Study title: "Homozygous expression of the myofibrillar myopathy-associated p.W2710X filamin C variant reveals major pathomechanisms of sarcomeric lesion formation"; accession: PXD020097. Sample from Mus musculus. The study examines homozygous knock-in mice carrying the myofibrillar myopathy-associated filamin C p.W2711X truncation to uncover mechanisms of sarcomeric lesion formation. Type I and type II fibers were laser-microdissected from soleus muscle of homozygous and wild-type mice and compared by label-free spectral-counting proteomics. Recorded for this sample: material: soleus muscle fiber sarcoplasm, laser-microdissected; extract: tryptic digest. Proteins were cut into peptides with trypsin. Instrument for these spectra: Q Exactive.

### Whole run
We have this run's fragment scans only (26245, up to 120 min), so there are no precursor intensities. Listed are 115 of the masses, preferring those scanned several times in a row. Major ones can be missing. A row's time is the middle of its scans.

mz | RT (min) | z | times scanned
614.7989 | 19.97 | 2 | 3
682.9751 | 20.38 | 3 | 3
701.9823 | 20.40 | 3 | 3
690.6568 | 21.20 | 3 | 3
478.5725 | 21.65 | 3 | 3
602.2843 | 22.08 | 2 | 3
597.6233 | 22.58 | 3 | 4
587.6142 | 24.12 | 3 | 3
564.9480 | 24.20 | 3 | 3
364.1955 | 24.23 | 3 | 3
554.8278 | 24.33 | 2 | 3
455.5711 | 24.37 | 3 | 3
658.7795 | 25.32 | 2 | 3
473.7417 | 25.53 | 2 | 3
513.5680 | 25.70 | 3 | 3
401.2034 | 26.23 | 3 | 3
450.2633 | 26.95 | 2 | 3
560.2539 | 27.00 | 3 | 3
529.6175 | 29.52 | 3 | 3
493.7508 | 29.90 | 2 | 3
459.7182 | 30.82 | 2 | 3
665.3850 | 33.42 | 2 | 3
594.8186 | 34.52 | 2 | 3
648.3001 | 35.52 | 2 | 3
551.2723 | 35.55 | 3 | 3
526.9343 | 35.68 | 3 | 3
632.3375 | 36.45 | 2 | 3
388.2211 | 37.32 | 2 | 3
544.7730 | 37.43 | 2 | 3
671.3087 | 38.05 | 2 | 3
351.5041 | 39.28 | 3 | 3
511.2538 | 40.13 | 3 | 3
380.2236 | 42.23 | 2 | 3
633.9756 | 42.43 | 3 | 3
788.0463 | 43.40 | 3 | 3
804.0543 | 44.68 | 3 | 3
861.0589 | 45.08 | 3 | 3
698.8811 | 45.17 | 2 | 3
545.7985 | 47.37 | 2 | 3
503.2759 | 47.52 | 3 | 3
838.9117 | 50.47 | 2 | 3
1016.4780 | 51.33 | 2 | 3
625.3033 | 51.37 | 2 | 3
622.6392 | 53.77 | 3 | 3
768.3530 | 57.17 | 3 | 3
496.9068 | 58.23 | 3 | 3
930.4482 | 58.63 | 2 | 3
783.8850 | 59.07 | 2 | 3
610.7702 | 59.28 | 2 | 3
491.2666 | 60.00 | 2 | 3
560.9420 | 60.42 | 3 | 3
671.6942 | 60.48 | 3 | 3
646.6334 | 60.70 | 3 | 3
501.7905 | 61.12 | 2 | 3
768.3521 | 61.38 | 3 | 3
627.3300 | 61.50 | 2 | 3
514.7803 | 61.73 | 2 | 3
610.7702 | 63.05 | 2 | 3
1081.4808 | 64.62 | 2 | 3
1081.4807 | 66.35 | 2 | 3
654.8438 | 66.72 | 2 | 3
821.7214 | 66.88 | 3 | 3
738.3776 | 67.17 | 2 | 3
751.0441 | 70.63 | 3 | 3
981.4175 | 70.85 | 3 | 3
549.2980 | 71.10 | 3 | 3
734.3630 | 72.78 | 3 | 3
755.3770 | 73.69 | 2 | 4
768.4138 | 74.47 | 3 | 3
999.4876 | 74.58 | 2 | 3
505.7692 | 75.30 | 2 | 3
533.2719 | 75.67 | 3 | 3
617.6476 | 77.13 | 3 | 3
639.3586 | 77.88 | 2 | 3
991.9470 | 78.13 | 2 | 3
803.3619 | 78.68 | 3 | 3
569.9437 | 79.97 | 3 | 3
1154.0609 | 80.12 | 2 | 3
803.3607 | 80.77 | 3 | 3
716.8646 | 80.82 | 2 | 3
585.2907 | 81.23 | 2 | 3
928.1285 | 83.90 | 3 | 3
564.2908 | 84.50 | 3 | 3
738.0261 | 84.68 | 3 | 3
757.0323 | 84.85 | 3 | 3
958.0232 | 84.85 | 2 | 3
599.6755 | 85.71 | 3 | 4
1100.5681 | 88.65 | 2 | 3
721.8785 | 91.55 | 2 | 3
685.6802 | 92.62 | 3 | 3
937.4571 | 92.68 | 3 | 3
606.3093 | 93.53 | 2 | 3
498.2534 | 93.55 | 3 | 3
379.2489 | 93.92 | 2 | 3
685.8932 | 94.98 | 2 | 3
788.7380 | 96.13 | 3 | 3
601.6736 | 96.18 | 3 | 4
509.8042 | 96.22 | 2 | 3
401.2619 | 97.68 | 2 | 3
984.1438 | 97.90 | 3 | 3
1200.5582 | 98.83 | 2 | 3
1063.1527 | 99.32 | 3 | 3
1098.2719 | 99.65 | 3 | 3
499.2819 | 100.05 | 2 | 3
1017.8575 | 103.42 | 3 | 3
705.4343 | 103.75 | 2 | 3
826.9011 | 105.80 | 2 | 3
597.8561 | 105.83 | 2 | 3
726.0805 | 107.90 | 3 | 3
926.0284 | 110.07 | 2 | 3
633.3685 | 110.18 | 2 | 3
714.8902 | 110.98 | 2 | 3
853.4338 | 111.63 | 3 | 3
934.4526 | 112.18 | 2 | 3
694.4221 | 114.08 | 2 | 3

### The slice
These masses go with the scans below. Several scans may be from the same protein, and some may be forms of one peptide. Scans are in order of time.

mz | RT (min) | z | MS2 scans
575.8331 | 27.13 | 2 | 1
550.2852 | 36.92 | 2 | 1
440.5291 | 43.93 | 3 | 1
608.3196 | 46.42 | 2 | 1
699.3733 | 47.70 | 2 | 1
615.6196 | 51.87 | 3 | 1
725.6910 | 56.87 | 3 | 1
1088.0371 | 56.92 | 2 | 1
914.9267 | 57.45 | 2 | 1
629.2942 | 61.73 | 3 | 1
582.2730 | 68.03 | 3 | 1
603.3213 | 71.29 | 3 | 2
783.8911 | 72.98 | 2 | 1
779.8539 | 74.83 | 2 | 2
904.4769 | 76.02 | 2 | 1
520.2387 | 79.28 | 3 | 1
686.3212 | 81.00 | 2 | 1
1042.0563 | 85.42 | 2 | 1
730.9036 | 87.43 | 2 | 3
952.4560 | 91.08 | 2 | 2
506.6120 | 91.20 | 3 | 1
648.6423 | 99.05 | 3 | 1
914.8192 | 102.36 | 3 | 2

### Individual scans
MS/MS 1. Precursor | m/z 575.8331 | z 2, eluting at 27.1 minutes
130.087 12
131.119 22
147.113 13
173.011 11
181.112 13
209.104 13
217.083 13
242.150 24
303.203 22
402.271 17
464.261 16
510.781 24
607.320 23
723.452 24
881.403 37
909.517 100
Hits:
1. LQGEIAHVK(fo)K | 90%
From: Keratin, type II cytoskeletal 2 epidermal (KRT2, P35908, Homo sapiens) (or a close relative), a common contaminant
Fragment annotation:
* 130.09 = y1-NH3
* 147.11 = y1
* 209.10 = int(AH)
* 242.15 = b2
* 303.20 = y2
* 402.27 = y3
* 464.26 = int(AHVK(fo))
* 510.78 = y9-NH3(2+)
* 723.45 = y6
* 909.52 = y8

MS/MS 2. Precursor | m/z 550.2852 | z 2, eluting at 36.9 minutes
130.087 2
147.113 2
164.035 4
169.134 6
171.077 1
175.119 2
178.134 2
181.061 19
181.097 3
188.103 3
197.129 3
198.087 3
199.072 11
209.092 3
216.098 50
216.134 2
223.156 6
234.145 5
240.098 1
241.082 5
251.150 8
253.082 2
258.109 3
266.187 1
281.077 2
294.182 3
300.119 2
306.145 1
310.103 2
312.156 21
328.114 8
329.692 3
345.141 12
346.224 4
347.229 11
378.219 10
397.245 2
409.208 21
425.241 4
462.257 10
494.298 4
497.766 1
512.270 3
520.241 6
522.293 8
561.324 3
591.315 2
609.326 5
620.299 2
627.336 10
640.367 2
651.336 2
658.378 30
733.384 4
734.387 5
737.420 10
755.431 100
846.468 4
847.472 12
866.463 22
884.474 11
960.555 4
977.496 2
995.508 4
Hits:
1. SQEPPVDLSK | 99%
From: Myosin light chain 6B (Myl6b, Q8CI43)
Fragment annotation:
* 130.09 = y1-NH3
* 147.11 = y1
* 169.13 = int(PV-CO)
* 188.10 = a2
* 197.13 = int(PV)
* 198.09 = b2-H2O
* 199.07 = b2-NH3
* 216.10 = b2
* 216.13 = y2-H2O
* 234.15 = y2
* 240.10 = int(QE-H2O)
* 258.11 = int(QE)
* 294.18 = int(PPV)
* 312.16 = int(PVD)
* 328.11 = b3-NH3
* 329.69 = y6(2+)
* 345.14 = b3
* 347.23 = y3
* 378.22 = y7(2+)
* 409.21 = int(PPVD)
* 425.24 = int(PVDL)
* 462.26 = y4
* 497.77 = y9-H2O(2+)
* 512.27 = int(PVDLS)
* 522.29 = int(PPVDL)
* 561.32 = y5
* 609.33 = int(PPVDLS)
* 620.30 = b6-H2O
* 640.37 = y6-H2O
* 658.38 = y6
* 737.42 = y7-H2O
* 755.43 = y7
* 866.46 = y8-H2O
* 884.47 = y8
* 995.51 = y9-NH3

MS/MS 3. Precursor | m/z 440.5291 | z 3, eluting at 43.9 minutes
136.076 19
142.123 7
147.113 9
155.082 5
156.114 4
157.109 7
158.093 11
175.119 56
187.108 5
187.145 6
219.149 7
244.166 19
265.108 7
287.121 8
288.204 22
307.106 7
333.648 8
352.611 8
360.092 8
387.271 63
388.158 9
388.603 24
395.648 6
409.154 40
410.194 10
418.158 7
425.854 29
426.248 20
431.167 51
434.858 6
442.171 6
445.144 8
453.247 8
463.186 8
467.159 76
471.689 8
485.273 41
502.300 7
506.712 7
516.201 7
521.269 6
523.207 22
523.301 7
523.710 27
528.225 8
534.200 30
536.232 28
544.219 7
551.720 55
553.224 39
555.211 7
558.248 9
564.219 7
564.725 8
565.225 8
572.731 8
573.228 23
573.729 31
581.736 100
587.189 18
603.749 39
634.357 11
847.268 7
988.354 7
Hits:
1. ITYGQC(cam)GDVLR, carrying a calcium ion in place of two protons (+37.947 Da) at an undetermined site | 90%
From: Myosin light chain 3 (Myl3, P09542) (or a close relative)
Fragment annotation:
* 136.08 = immonium Y
* 157.11 = y1-H2O
* 158.09 = y1-NH3
* 175.12 = y1
* 187.15 = a2
* 288.20 = y2
* 387.27 = y3
* 434.86 = prec-NH3(3+)
* 471.69 = y8(2+)
* 544.22 = y9-H2O(2+)
* 553.22 = y9(2+)
* 603.75 = y10(2+)

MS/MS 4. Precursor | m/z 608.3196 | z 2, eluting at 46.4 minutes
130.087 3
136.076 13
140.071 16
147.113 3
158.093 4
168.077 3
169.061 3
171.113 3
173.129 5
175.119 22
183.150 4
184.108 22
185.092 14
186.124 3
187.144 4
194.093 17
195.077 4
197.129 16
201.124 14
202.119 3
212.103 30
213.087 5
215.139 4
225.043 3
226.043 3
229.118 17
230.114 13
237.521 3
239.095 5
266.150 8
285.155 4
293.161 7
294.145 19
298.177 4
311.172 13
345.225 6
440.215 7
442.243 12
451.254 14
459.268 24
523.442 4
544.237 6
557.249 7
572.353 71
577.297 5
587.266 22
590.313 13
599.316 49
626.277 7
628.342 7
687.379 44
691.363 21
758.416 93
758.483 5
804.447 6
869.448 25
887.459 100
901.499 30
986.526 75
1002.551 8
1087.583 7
Hits:
1. QTVEADINGLR | 99%
From: Keratin, type I cytoskeletal 12 (Krt12, Q64291) (or a close relative), a common contaminant
Fragment annotation:
* 158.09 = y1-NH3
* 171.11 = int(GL)
* 173.13 = int(TV-CO)
* 175.12 = y1
* 201.12 = int(TV)
* 202.12 = a2
* 212.10 = b2-H2O
* 213.09 = b2-NH3
* 229.12 = int(VE)
* 230.11 = b2
* 285.16 = int(ING)
* 311.17 = b3-H2O
* 345.23 = y3
* 440.22 = b4-H2O
* 442.24 = y4-NH3
* 459.27 = y4
* 572.35 = y5
* 599.32 = prec-H2O(2+)
* 626.28 = b6-H2O
* 687.38 = y6
* 758.42 = y7
* 869.45 = y8-H2O
* 887.46 = y8
* 986.53 = y9
* 1087.58 = y10

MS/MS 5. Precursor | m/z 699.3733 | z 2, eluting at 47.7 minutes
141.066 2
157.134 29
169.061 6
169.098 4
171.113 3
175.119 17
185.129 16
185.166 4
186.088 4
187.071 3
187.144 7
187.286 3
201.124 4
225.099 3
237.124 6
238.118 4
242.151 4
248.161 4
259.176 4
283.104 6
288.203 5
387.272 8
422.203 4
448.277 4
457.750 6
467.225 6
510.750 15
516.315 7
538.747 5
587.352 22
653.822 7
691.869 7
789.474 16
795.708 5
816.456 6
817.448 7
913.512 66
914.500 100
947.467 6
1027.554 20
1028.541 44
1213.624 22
Hits:
1. ALGQN(deam)PTQAEVLR | 55%
2. ALGQNPTQ(deam)AEVLR | 40%
From: Myosin light chain 3 (Myl3, P09542)
Fragment annotation under the best match:
* 157.13 = a2
* 171.11 = int(LG)
* 175.12 = y1
* 185.13 = b2
* 186.09 = int(GQ)
* 242.15 = b3
* 288.20 = y2
* 387.27 = y3
* 467.23 = b5-H2O
* 516.32 = y4
* 587.35 = y5
* 816.46 = y7
* 913.51 = y8
* 1028.54 = y9
* 1213.62 = y11

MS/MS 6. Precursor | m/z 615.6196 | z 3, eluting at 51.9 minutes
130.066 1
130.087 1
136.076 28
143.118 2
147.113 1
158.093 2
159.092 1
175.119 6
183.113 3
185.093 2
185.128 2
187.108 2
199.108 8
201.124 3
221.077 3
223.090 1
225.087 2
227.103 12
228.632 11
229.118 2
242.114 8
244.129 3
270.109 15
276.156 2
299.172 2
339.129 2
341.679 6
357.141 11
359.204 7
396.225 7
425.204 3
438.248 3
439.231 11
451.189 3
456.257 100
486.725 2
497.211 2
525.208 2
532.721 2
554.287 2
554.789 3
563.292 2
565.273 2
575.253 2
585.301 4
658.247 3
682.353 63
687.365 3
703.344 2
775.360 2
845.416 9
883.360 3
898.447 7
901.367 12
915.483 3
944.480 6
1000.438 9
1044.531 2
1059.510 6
Hits:
1. (cam)-PDSWDKDVYPEPPSR | 75%
2. something else | 25%
From: NADH dehydrogenase [ubiquinone] 1 beta subcomplex subunit 10 (Ndufb10, Q9DCS9), if the peptide is right
Fragment annotation:
* 136.08 = immonium Y
* 158.09 = y1-NH3
* 159.09 = immonium W
* 175.12 = y1
* 185.09 = int(PS)
* 199.11 = int(PE-CO)
* 227.10 = int(PE)
* 228.63 = y4(2+)
* 242.11 = a2
* 244.13 = int(DK)
* 270.11 = b2
* 339.13 = b3-H2O
* 341.68 = y6(2+)
* 357.14 = b3
* 359.20 = y3
* 438.25 = y4-H2O
* 439.23 = y4-NH3
* 451.19 = b7(2+)
* 456.26 = y4
* 525.21 = b4-H2O
* 585.30 = y5
* 658.25 = b5
* 682.35 = y6
* 845.42 = y7
* 883.36 = b7-H2O
* 901.37 = b7
* 944.48 = y8
* 1000.44 = b8
* 1059.51 = y9

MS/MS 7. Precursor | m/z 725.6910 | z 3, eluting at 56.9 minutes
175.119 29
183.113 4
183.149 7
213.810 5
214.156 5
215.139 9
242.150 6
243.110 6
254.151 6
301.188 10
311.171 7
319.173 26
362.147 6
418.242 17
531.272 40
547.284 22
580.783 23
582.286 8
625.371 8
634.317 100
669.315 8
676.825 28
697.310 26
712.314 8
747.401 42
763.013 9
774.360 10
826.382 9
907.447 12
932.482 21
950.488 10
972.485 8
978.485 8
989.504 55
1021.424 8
Hits:
1. AGLGTAESQNSGLGGQLSEVSGR | 90%
From: Synaptopodin 2-like protein (Synpo2l, Q8BWB1)
Fragment annotation:
* 175.12 = y1
* 214.16 = a3
* 242.15 = b3
* 243.11 = int(QN)
* 319.17 = y3
* 418.24 = y4
* 547.28 = y5
* 582.29 = b7-H2O
* 634.32 = y6
* 669.32 = b8-H2O
* 747.40 = y7
* 932.48 = y9
* 972.49 = y10-NH3
* 989.50 = y10

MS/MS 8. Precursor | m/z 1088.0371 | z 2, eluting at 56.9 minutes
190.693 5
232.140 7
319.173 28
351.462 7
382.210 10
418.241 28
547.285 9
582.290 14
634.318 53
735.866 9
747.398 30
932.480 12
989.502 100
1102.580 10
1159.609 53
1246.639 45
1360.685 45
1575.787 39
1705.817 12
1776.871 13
The same neutral mass as scan 7, at another charge and at about the same time. Recurring here: scan 7's y3, y4, y5, y6, y7, y9 and y10.
Hits:
1. AGLGTAESQNSGLGGQLSEVSGR | 99%
From: Synaptopodin 2-like protein (Synpo2l, Q8BWB1)
Fragment annotation:
* 232.14 = y2
* 319.17 = y3
* 382.21 = b5-H2O
* 418.24 = y4
* 547.29 = y5
* 582.29 = b7-H2O
* 634.32 = y6
* 735.87 = y15-H2O(2+)
* 747.40 = y7
* 932.48 = y9
* 989.50 = y10
* 1102.58 = y11
* 1159.61 = y12
* 1246.64 = y13
* 1360.69 = y14
* 1575.79 = y16

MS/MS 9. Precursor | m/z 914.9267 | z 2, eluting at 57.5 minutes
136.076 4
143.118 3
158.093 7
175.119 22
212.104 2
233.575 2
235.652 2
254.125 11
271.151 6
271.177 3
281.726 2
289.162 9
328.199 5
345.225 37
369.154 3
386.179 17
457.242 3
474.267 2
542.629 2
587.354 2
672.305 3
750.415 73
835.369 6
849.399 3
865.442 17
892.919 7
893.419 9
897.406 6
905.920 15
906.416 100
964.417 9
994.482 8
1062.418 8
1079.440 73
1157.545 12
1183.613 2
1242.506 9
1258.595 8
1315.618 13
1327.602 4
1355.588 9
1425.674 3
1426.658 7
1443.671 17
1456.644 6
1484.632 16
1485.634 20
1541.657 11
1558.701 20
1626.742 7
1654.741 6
Hits:
1. NRDQGTYEDYLEGLR | 99%
From: Myosin light chain 6B (Myl6b, Q8CI43)
Fragment annotation:
* 136.08 = immonium Y
* 158.09 = y1-NH3
* 175.12 = y1
* 254.13 = b2-NH3
* 271.15 = b2
* 271.18 = y2-NH3
* 328.20 = y3-NH3
* 345.23 = y3
* 369.15 = b3-NH3
* 386.18 = b3
* 457.24 = y4-NH3
* 474.27 = y4
* 587.35 = y5
* 672.31 = b6
* 750.42 = y6
* 835.37 = b7
* 849.40 = y14-NH3(2+)
* 865.44 = y7
* 905.92 = prec-H2O(2+)
* 906.42 = prec-NH3(2+)
* 964.42 = b8
* 994.48 = y8
* 1062.42 = b9-NH3
* 1079.44 = b9
* 1157.55 = y9
* 1242.51 = b10
* 1258.60 = y10
* 1315.62 = y11
* 1355.59 = b11
* 1425.67 = y12-H2O
* 1426.66 = y12-NH3
* 1443.67 = y12
* 1456.64 = a12
* 1484.63 = b12
* 1485.63 = b12 isotope
* 1541.66 = b13
* 1558.70 = y13
* 1626.74 = a14
* 1654.74 = b14

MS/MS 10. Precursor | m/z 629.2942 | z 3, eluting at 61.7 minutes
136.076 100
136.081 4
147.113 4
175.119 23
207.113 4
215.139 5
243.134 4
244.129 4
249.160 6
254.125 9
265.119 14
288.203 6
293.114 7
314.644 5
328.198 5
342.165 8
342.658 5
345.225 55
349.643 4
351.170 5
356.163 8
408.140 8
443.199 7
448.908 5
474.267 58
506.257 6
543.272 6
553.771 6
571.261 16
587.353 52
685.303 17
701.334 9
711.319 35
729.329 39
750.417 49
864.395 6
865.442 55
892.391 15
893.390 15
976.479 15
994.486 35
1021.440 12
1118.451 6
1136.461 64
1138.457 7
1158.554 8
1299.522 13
Against scan 9, the neutral mass is about 57.02 Da heavier. Recurring here: scan 9's y1, y3, y4, y5, y6, y7 and y8. Shifted by that mass: that scan's b3 to 443.20, b6 to 729.33, b7 to 892.39, b8 to 1021.44, b9 to 1136.46.
Hits:
1. (cam)-NRDQGTYEDYLEGLR | 60%
2. NRD(cam)QGTYEDYLEGLR | 10%
3. something else | 30%
From: Myosin light chain 6B (Myl6b, Q8CI43), if the peptide is right
Fragment annotation under the best match:
* 136.08 = immonium Y
* 175.12 = y1
* 215.14 = int(LE-CO)
* 243.13 = int(LE)
* 265.12 = int(TY)
* 288.20 = y2
* 293.11 = int(YE)
* 314.64 = b5(2+)
* 328.20 = y3-NH3
* 345.23 = y3
* 356.16 = b6-H2O(2+)
* 408.14 = int(YED)
* 443.20 = b3
* 474.27 = y4
* 571.26 = b4
* 587.35 = y5
* 701.33 = a6
* 711.32 = b6-H2O
* 729.33 = b6
* 750.42 = y6
* 864.40 = a7
* 865.44 = y7
* 892.39 = b7
* 893.39 = b7 isotope
* 976.48 = y8-H2O
* 994.49 = y8
* 1021.44 = b8
* 1118.45 = b9-H2O
* 1136.46 = b9
* 1299.52 = b10

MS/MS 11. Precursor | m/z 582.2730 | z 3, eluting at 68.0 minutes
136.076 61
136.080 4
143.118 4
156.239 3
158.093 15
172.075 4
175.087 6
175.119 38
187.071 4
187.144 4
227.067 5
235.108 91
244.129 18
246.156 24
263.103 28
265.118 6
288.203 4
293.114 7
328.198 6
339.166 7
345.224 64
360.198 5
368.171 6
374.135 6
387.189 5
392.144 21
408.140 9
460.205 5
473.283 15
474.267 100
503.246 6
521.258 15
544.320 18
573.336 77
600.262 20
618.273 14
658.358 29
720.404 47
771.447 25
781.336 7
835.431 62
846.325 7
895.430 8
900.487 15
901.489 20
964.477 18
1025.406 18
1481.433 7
Hits:
1. N(deam)KDTGTYEDFVEGLR | 99%
From: Myosin light chain 3 (Myl3, P09542)
Fragment annotation:
* 136.08 = immonium Y
* 158.09 = y1-NH3
* 175.12 = y1
* 187.07 = int(EG)
* 235.11 = int(DF-CO)
* 244.13 = b2
* 263.10 = int(DF)
* 265.12 = int(TY)
* 288.20 = y2
* 293.11 = int(YE)
* 328.20 = y3-NH3
* 345.22 = y3
* 374.14 = int(EDF-H2O)
* 392.14 = int(EDF)
* 408.14 = int(YED)
* 460.21 = b4
* 474.27 = y4
* 573.34 = y5
* 600.26 = b6-H2O
* 618.27 = b6
* 720.40 = y6
* 781.34 = b7
* 835.43 = y7
* 964.48 = y8
* 1025.41 = b9

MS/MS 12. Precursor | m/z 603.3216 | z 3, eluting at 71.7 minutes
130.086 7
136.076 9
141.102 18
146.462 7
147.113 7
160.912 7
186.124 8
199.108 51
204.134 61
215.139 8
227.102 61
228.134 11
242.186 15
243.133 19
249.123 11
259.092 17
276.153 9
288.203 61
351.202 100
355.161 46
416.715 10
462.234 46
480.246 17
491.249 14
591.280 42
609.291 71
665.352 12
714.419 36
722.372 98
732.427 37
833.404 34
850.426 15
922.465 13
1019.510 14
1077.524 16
Hits:
1. IKIEFTPEQIEEFK(cam) | 70%
2. something else | 30%
From: Myosin light chain 3 (Myl3, P09542), if the peptide is right
Fragment annotation:
* 186.12 = y1-H2O
* 199.11 = int(TP)
* 204.13 = y1
* 215.14 = int(IE-CO)
* 227.10 = int(PE)
* 242.19 = b2
* 243.13 = int(IE)
* 249.12 = int(FT)
* 259.09 = int(EE)
* 351.20 = y2
* 355.16 = int(PEQ)
* 416.72 = y6-H2O(2+)
* 462.23 = y3-H2O
* 480.25 = y3
* 491.25 = int(IEFT)
* 591.28 = y4-H2O
* 609.29 = y4
* 714.42 = b6-H2O
* 722.37 = y5
* 732.43 = b6
* 833.40 = y6-NH3
* 850.43 = y6

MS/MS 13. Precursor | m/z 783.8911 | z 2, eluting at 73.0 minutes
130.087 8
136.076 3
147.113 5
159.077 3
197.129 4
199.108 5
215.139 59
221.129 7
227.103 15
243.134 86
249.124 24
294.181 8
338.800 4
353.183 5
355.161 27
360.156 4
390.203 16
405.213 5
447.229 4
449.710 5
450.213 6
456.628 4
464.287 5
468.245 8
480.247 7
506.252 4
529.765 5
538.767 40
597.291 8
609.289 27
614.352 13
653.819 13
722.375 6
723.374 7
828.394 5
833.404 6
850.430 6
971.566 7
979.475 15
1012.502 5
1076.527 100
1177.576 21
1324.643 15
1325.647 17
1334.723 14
Hits:
1. IEFTPEQIEE(cam)FK | 60%
2. IEFTPEQIE(cam)EFK | 15%
3. something else | 25%
From: Myosin light chain 3 (Myl3, P09542), if the peptide is right
Fragment annotation under the best match:
* 130.09 = y1-NH3
* 147.11 = y1
* 199.11 = int(TP)
* 215.14 = a2
* 221.13 = int(FT-CO)
* 227.10 = int(PE)
* 243.13 = b2
* 249.12 = int(FT)
* 294.18 = y2
* 355.16 = int(PEQ)
* 390.20 = b3
* 468.25 = int(PEQI)
* 480.25 = y3
* 529.77 = y8-H2O(2+)
* 538.77 = y8(2+)
* 597.29 = int(PEQIE)
* 609.29 = y4
* 653.82 = y10-H2O(2+)
* 722.38 = y5
* 833.40 = y6-NH3
* 850.43 = y6
* 979.48 = y7
* 1076.53 = y8
* 1177.58 = y9
* 1324.64 = y10
* 1325.65 = y10 isotope

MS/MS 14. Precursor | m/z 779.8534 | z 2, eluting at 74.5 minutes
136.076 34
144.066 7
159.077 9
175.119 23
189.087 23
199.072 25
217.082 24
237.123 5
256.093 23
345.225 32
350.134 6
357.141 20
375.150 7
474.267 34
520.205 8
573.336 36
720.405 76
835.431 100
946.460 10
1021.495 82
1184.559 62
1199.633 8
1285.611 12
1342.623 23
Relative to scan 11, this peptide measures about 186.10 Da lighter. Recurring here: that scan's y1, y3, y4, y5, y6 and y7.
Hits:
1. DTGTYE(cam)DFVEGLR | 90%
From: Myosin light chain 3 (Myl3, P09542)
Fragment annotation:
* 136.08 = immonium Y
* 159.08 = int(TG)
* 175.12 = y1
* 189.09 = a2
* 199.07 = b2-H2O
* 217.08 = b2
* 256.09 = b3-H2O
* 345.23 = y3
* 350.13 = int(YE(cam))
* 357.14 = b4-H2O
* 375.15 = b4
* 474.27 = y4
* 520.21 = b5-H2O
* 573.34 = y5
* 720.41 = y6
* 835.43 = y7
* 1021.50 = y8
* 1184.56 = y9
* 1285.61 = y10
* 1342.62 = y11

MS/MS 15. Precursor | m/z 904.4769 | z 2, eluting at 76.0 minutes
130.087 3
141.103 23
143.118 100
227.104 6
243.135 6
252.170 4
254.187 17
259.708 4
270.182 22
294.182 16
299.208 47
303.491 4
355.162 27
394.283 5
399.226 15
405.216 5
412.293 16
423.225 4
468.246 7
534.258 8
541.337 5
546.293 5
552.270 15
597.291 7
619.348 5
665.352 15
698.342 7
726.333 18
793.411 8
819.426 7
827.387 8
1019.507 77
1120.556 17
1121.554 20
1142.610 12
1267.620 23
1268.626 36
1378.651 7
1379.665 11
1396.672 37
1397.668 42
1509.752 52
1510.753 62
Hits:
1. (cam)-IKIEFTPEQIEEFK | 85%
2. something else | 15%
From: Myosin light chain 3 (Myl3, P09542)
Fragment annotation:
* 130.09 = y1-NH3
* 143.12 = a1
* 227.10 = int(PE)
* 243.14 = int(IE)
* 294.18 = y2
* 299.21 = b2
* 355.16 = int(PEQ)
* 394.28 = b3-H2O
* 405.22 = y3-H2O
* 412.29 = b3
* 423.23 = y3
* 468.25 = int(PEQI)
* 534.26 = y4-H2O
* 541.34 = b4
* 552.27 = y4
* 597.29 = int(PEQIE)
* 665.35 = y5
* 726.33 = int(PEQIEE)
* 793.41 = y6
* 819.43 = y13(2+)
* 1019.51 = y8
* 1120.56 = y9
* 1121.55 = y9 isotope
* 1267.62 = y10
* 1378.65 = y11-H2O
* 1379.67 = y11-H2O isotope
* 1396.67 = y11
* 1397.67 = y11 isotope
* 1509.75 = y12
* 1510.75 = y12 isotope

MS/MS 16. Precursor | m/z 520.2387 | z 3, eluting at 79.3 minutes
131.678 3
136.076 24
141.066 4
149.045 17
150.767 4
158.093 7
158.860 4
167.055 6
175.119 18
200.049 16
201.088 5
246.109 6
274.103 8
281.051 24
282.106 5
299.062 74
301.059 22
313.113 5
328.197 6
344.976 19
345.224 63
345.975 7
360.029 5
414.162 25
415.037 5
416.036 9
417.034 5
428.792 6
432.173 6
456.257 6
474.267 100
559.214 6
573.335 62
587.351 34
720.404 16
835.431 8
Compared with scan 9, the neutral mass is about 270.14 Da lighter. Shared peaks include scan 9's y1, y3, y4 and y5.
Hits:
1. DQGTYEDYLEGLR | 90%
From: Myosin light chain 6B (Myl6b, Q8CI43)
Fragment annotation:
* 136.08 = immonium Y
* 158.09 = y1-NH3
* 175.12 = y1
* 328.20 = y3-NH3
* 345.22 = y3
* 456.26 = y4-H2O
* 474.27 = y4
* 587.35 = y5

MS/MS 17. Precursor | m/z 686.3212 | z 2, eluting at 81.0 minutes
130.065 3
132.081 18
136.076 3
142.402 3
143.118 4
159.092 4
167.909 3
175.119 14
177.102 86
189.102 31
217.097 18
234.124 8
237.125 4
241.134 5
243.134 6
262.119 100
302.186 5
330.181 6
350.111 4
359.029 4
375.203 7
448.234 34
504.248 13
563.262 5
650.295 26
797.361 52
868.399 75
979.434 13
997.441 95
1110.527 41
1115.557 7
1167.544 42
Hits:
1. (cam)-FGIEAFSDC(cam)LR | 85%
2. something else | 15%
From: D-beta-hydroxybutyrate dehydrogenase, mitochondrial (Bdh1, Q80XN0)
Fragment annotation:
* 175.12 = y1
* 177.10 = a1
* 234.12 = a2
* 243.13 = int(IE)
* 262.12 = b2
* 375.20 = b3
* 448.23 = y3
* 504.25 = b4
* 563.26 = y4
* 650.30 = y5
* 797.36 = y6
* 868.40 = y7
* 979.43 = y8-H2O
* 997.44 = y8
* 1110.53 = y9
* 1167.54 = y10

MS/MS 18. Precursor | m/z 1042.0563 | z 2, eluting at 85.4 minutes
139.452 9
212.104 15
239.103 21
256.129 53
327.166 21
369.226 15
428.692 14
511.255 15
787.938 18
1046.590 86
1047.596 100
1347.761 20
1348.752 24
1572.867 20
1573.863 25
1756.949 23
Hits:
1. (cam)-TPAPSPQTSLPNPITYLTK | 35%
2. something else | 65%
From: NADH dehydrogenase [ubiquinone] 1 beta subcomplex subunit 10 (Ndufb10, Q9DCS9), if the peptide is right
Fragment annotation:
* 212.10 = int(PN)
* 256.13 = b2
* 327.17 = b3
* 511.26 = b5
* 1046.59 = y9
* 1047.60 = y9 isotope
* 1347.76 = y12
* 1572.87 = y14
* 1573.86 = y14 isotope
* 1756.95 = y16

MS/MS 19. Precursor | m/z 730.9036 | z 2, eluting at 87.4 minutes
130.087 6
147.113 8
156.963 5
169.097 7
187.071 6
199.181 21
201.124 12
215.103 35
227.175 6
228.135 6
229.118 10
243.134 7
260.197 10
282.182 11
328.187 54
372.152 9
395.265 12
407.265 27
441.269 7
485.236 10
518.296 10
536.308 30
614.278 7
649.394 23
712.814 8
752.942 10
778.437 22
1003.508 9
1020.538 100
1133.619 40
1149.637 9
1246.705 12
Hits:
1. VDLLNQEIEFLK | 99%
From: Keratin, type II cytoskeletal 2 epidermal (KRT2, P35908, Homo sapiens) (or a close relative), a common contaminant
Fragment annotation:
* 130.09 = y1-NH3
* 147.11 = y1
* 199.18 = int(LL-CO)
* 201.12 = int(DL-CO)
* 215.10 = b2
* 227.18 = int(LL)
* 228.14 = int(LN)
* 229.12 = int(DL)
* 243.13 = int(EI)
* 260.20 = y2
* 328.19 = b3
* 372.15 = int(NQE)
* 407.27 = y3
* 441.27 = b4
* 485.24 = int(LNQE)
* 518.30 = y4-H2O
* 536.31 = y4
* 649.39 = y5
* 778.44 = y6
* 1003.51 = y8-NH3
* 1020.54 = y8
* 1133.62 = y9
* 1246.71 = y10

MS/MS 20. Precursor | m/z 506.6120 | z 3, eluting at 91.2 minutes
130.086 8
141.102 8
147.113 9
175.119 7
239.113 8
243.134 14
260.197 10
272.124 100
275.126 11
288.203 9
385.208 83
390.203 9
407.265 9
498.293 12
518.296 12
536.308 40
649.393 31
Against scan 19, the neutral mass is about 57.02 Da heavier. The peaks in common include scan 19's y1, y2, y3, y4 and y5. Moved by the same mass: scan 19's b2 to 272.12, b3 to 385.21, b4 to 498.29.
Hits:
1. (cam)-VDLLNQEIEFLK | 75%
2. something else | 25%
From: Keratin, type II cytoskeletal 2 epidermal (KRT2, P35908, Homo sapiens) (or a close relative), a common contaminant, if the peptide is right
Fragment annotation:
* 130.09 = y1-NH3
* 147.11 = y1
* 243.13 = int(EI)
* 260.20 = y2
* 272.12 = b2
* 385.21 = b3
* 390.20 = int(IEF)
* 407.27 = y3
* 498.29 = b4
* 518.30 = y4-H2O
* 536.31 = y4
* 649.39 = y5

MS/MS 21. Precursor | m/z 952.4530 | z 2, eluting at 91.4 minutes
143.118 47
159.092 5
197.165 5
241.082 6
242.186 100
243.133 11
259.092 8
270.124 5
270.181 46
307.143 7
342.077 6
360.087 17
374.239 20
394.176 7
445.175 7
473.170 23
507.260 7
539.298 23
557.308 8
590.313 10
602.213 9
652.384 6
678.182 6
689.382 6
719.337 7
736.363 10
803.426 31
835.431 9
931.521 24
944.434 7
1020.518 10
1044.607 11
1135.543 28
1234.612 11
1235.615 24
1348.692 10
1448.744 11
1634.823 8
Hits: not identified

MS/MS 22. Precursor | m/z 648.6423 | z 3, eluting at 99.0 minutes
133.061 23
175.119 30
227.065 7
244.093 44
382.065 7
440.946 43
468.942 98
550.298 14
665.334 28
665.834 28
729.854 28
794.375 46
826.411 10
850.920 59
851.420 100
Hits:
1. DQLEEFREAFELFDR | 99%
From: Myosin light chain 6B (Myl6b, Q8CI43)
Fragment annotation:
* 175.12 = y1
* 227.07 = b2-NH3
* 244.09 = b2
* 550.30 = y4
* 665.33 = y10(2+)
* 665.83 = y10(2+) isotope
* 729.85 = y11(2+)
* 794.38 = y12(2+)
* 826.41 = y6
* 850.92 = y13(2+)
* 851.42 = y13(2+) isotope

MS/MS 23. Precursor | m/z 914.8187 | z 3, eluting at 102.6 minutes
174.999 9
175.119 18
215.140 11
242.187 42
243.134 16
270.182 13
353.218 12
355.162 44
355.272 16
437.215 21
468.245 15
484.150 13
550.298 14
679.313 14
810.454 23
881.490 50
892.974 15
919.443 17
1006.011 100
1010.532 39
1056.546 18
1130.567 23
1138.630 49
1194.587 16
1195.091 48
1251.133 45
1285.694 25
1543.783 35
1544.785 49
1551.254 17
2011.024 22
Hits:
1. IKIEFTPEQIEEFKEAFLLFDR | 99%
From: Myosin light chain 3 (Myl3, P09542)
Fragment annotation:
* 175.12 = y1
* 215.14 = int(IE-CO)
* 242.19 = b2
* 243.13 = int(IE)
* 355.16 = int(PEQ)
* 355.27 = b3
* 437.22 = y3
* 468.25 = int(PEQI)
* 550.30 = y4
* 810.45 = y6
* 881.49 = y7
* 892.97 = y14(2+)
* 1006.01 = y16(2+)
* 1010.53 = y8
* 1056.55 = y17(2+)
* 1138.63 = y9
* 1194.59 = y19(2+)
* 1251.13 = y20(2+)
* 1285.69 = y10
* 1543.78 = y12
* 1544.79 = y12 isotope
* 2011.02 = y16

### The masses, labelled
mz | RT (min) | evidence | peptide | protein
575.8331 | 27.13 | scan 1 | LQGEIAHVK(fo)K | KRT2 of Homo sapiens (or a close relative), a contaminant
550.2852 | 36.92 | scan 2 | SQEPPVDLSK | Myl6b
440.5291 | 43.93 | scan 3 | ITYGQC(cam)GDVLR + a calcium ion in place of two protons (+37.947 Da) (site open) | Myl3 (or a close relative)
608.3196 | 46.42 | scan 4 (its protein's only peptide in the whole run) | QTVEADINGLR | Krt12 (or a close relative), a contaminant (rests on one peptide)
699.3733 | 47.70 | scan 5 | ALGQN(deam)PTQAEVLR (site uncertain) | Myl3
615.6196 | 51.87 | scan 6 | (cam)-PDSWDKDVYPEPPSR (uncertain) | Ndufb10, if the peptide is right
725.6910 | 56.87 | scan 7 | AGLGTAESQNSGLGGQLSEVSGR | Synpo2l
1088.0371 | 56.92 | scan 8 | AGLGTAESQNSGLGGQLSEVSGR | Synpo2l
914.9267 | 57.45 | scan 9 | NRDQGTYEDYLEGLR | Myl6b
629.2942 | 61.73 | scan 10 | (cam)-NRDQGTYEDYLEGLR (uncertain) | Myl6b, if the peptide is right
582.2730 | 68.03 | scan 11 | N(deam)KDTGTYEDFVEGLR | Myl3
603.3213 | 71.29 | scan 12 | IKIEFTPEQIEEFK(cam) (uncertain) | Myl3, if the peptide is right
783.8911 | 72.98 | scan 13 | IEFTPEQIEE(cam)FK (uncertain) | Myl3, if the peptide is right
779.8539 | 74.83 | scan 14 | DTGTYE(cam)DFVEGLR | Myl3
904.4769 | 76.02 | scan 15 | (cam)-IKIEFTPEQIEEFK | Myl3
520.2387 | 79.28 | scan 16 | DQGTYEDYLEGLR | Myl6b
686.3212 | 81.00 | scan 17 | (cam)-FGIEAFSDC(cam)LR | Bdh1
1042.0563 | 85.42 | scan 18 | (cam)-TPAPSPQTSLPNPITYLTK (only a guess) | Ndufb10, if the peptide is right
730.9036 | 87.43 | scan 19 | VDLLNQEIEFLK | KRT2 of Homo sapiens (or a close relative), a contaminant
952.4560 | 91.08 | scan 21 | unassigned | -
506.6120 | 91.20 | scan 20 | (cam)-VDLLNQEIEFLK (uncertain) | KRT2 of Homo sapiens (or a close relative), a contaminant, if the peptide is right
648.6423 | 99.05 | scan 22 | DQLEEFREAFELFDR | Myl6b
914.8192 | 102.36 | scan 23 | IKIEFTPEQIEEFKEAFLLFDR | Myl3

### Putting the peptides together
- Scans 1 and 19: 2 peptides of Keratin, type II cytoskeletal 2 epidermal (KRT2, P35908, Homo sapiens), a common contaminant. These scans cover residues 303-314 and 406-415 of its 639 residues. Scan 20 may belong here too.
- Scans 2, 9, 16 and 22: 4 peptides of Myosin light chain 6B (Myl6b, Q8CI43). These scans cover residues 46-55, 63-77 and 136-150 of its 207 residues. Scan 10 may belong here too.
- Scans 3, 5, 11, 14, 15 and 23: 6 peptides of Myosin light chain 3 (Myl3, P09542). These scans cover residues 51-72, 80-103 and 133-147 of its 204 residues. 1 of the peptides could also come from a close relative. Scans 12 and 13 may belong here too.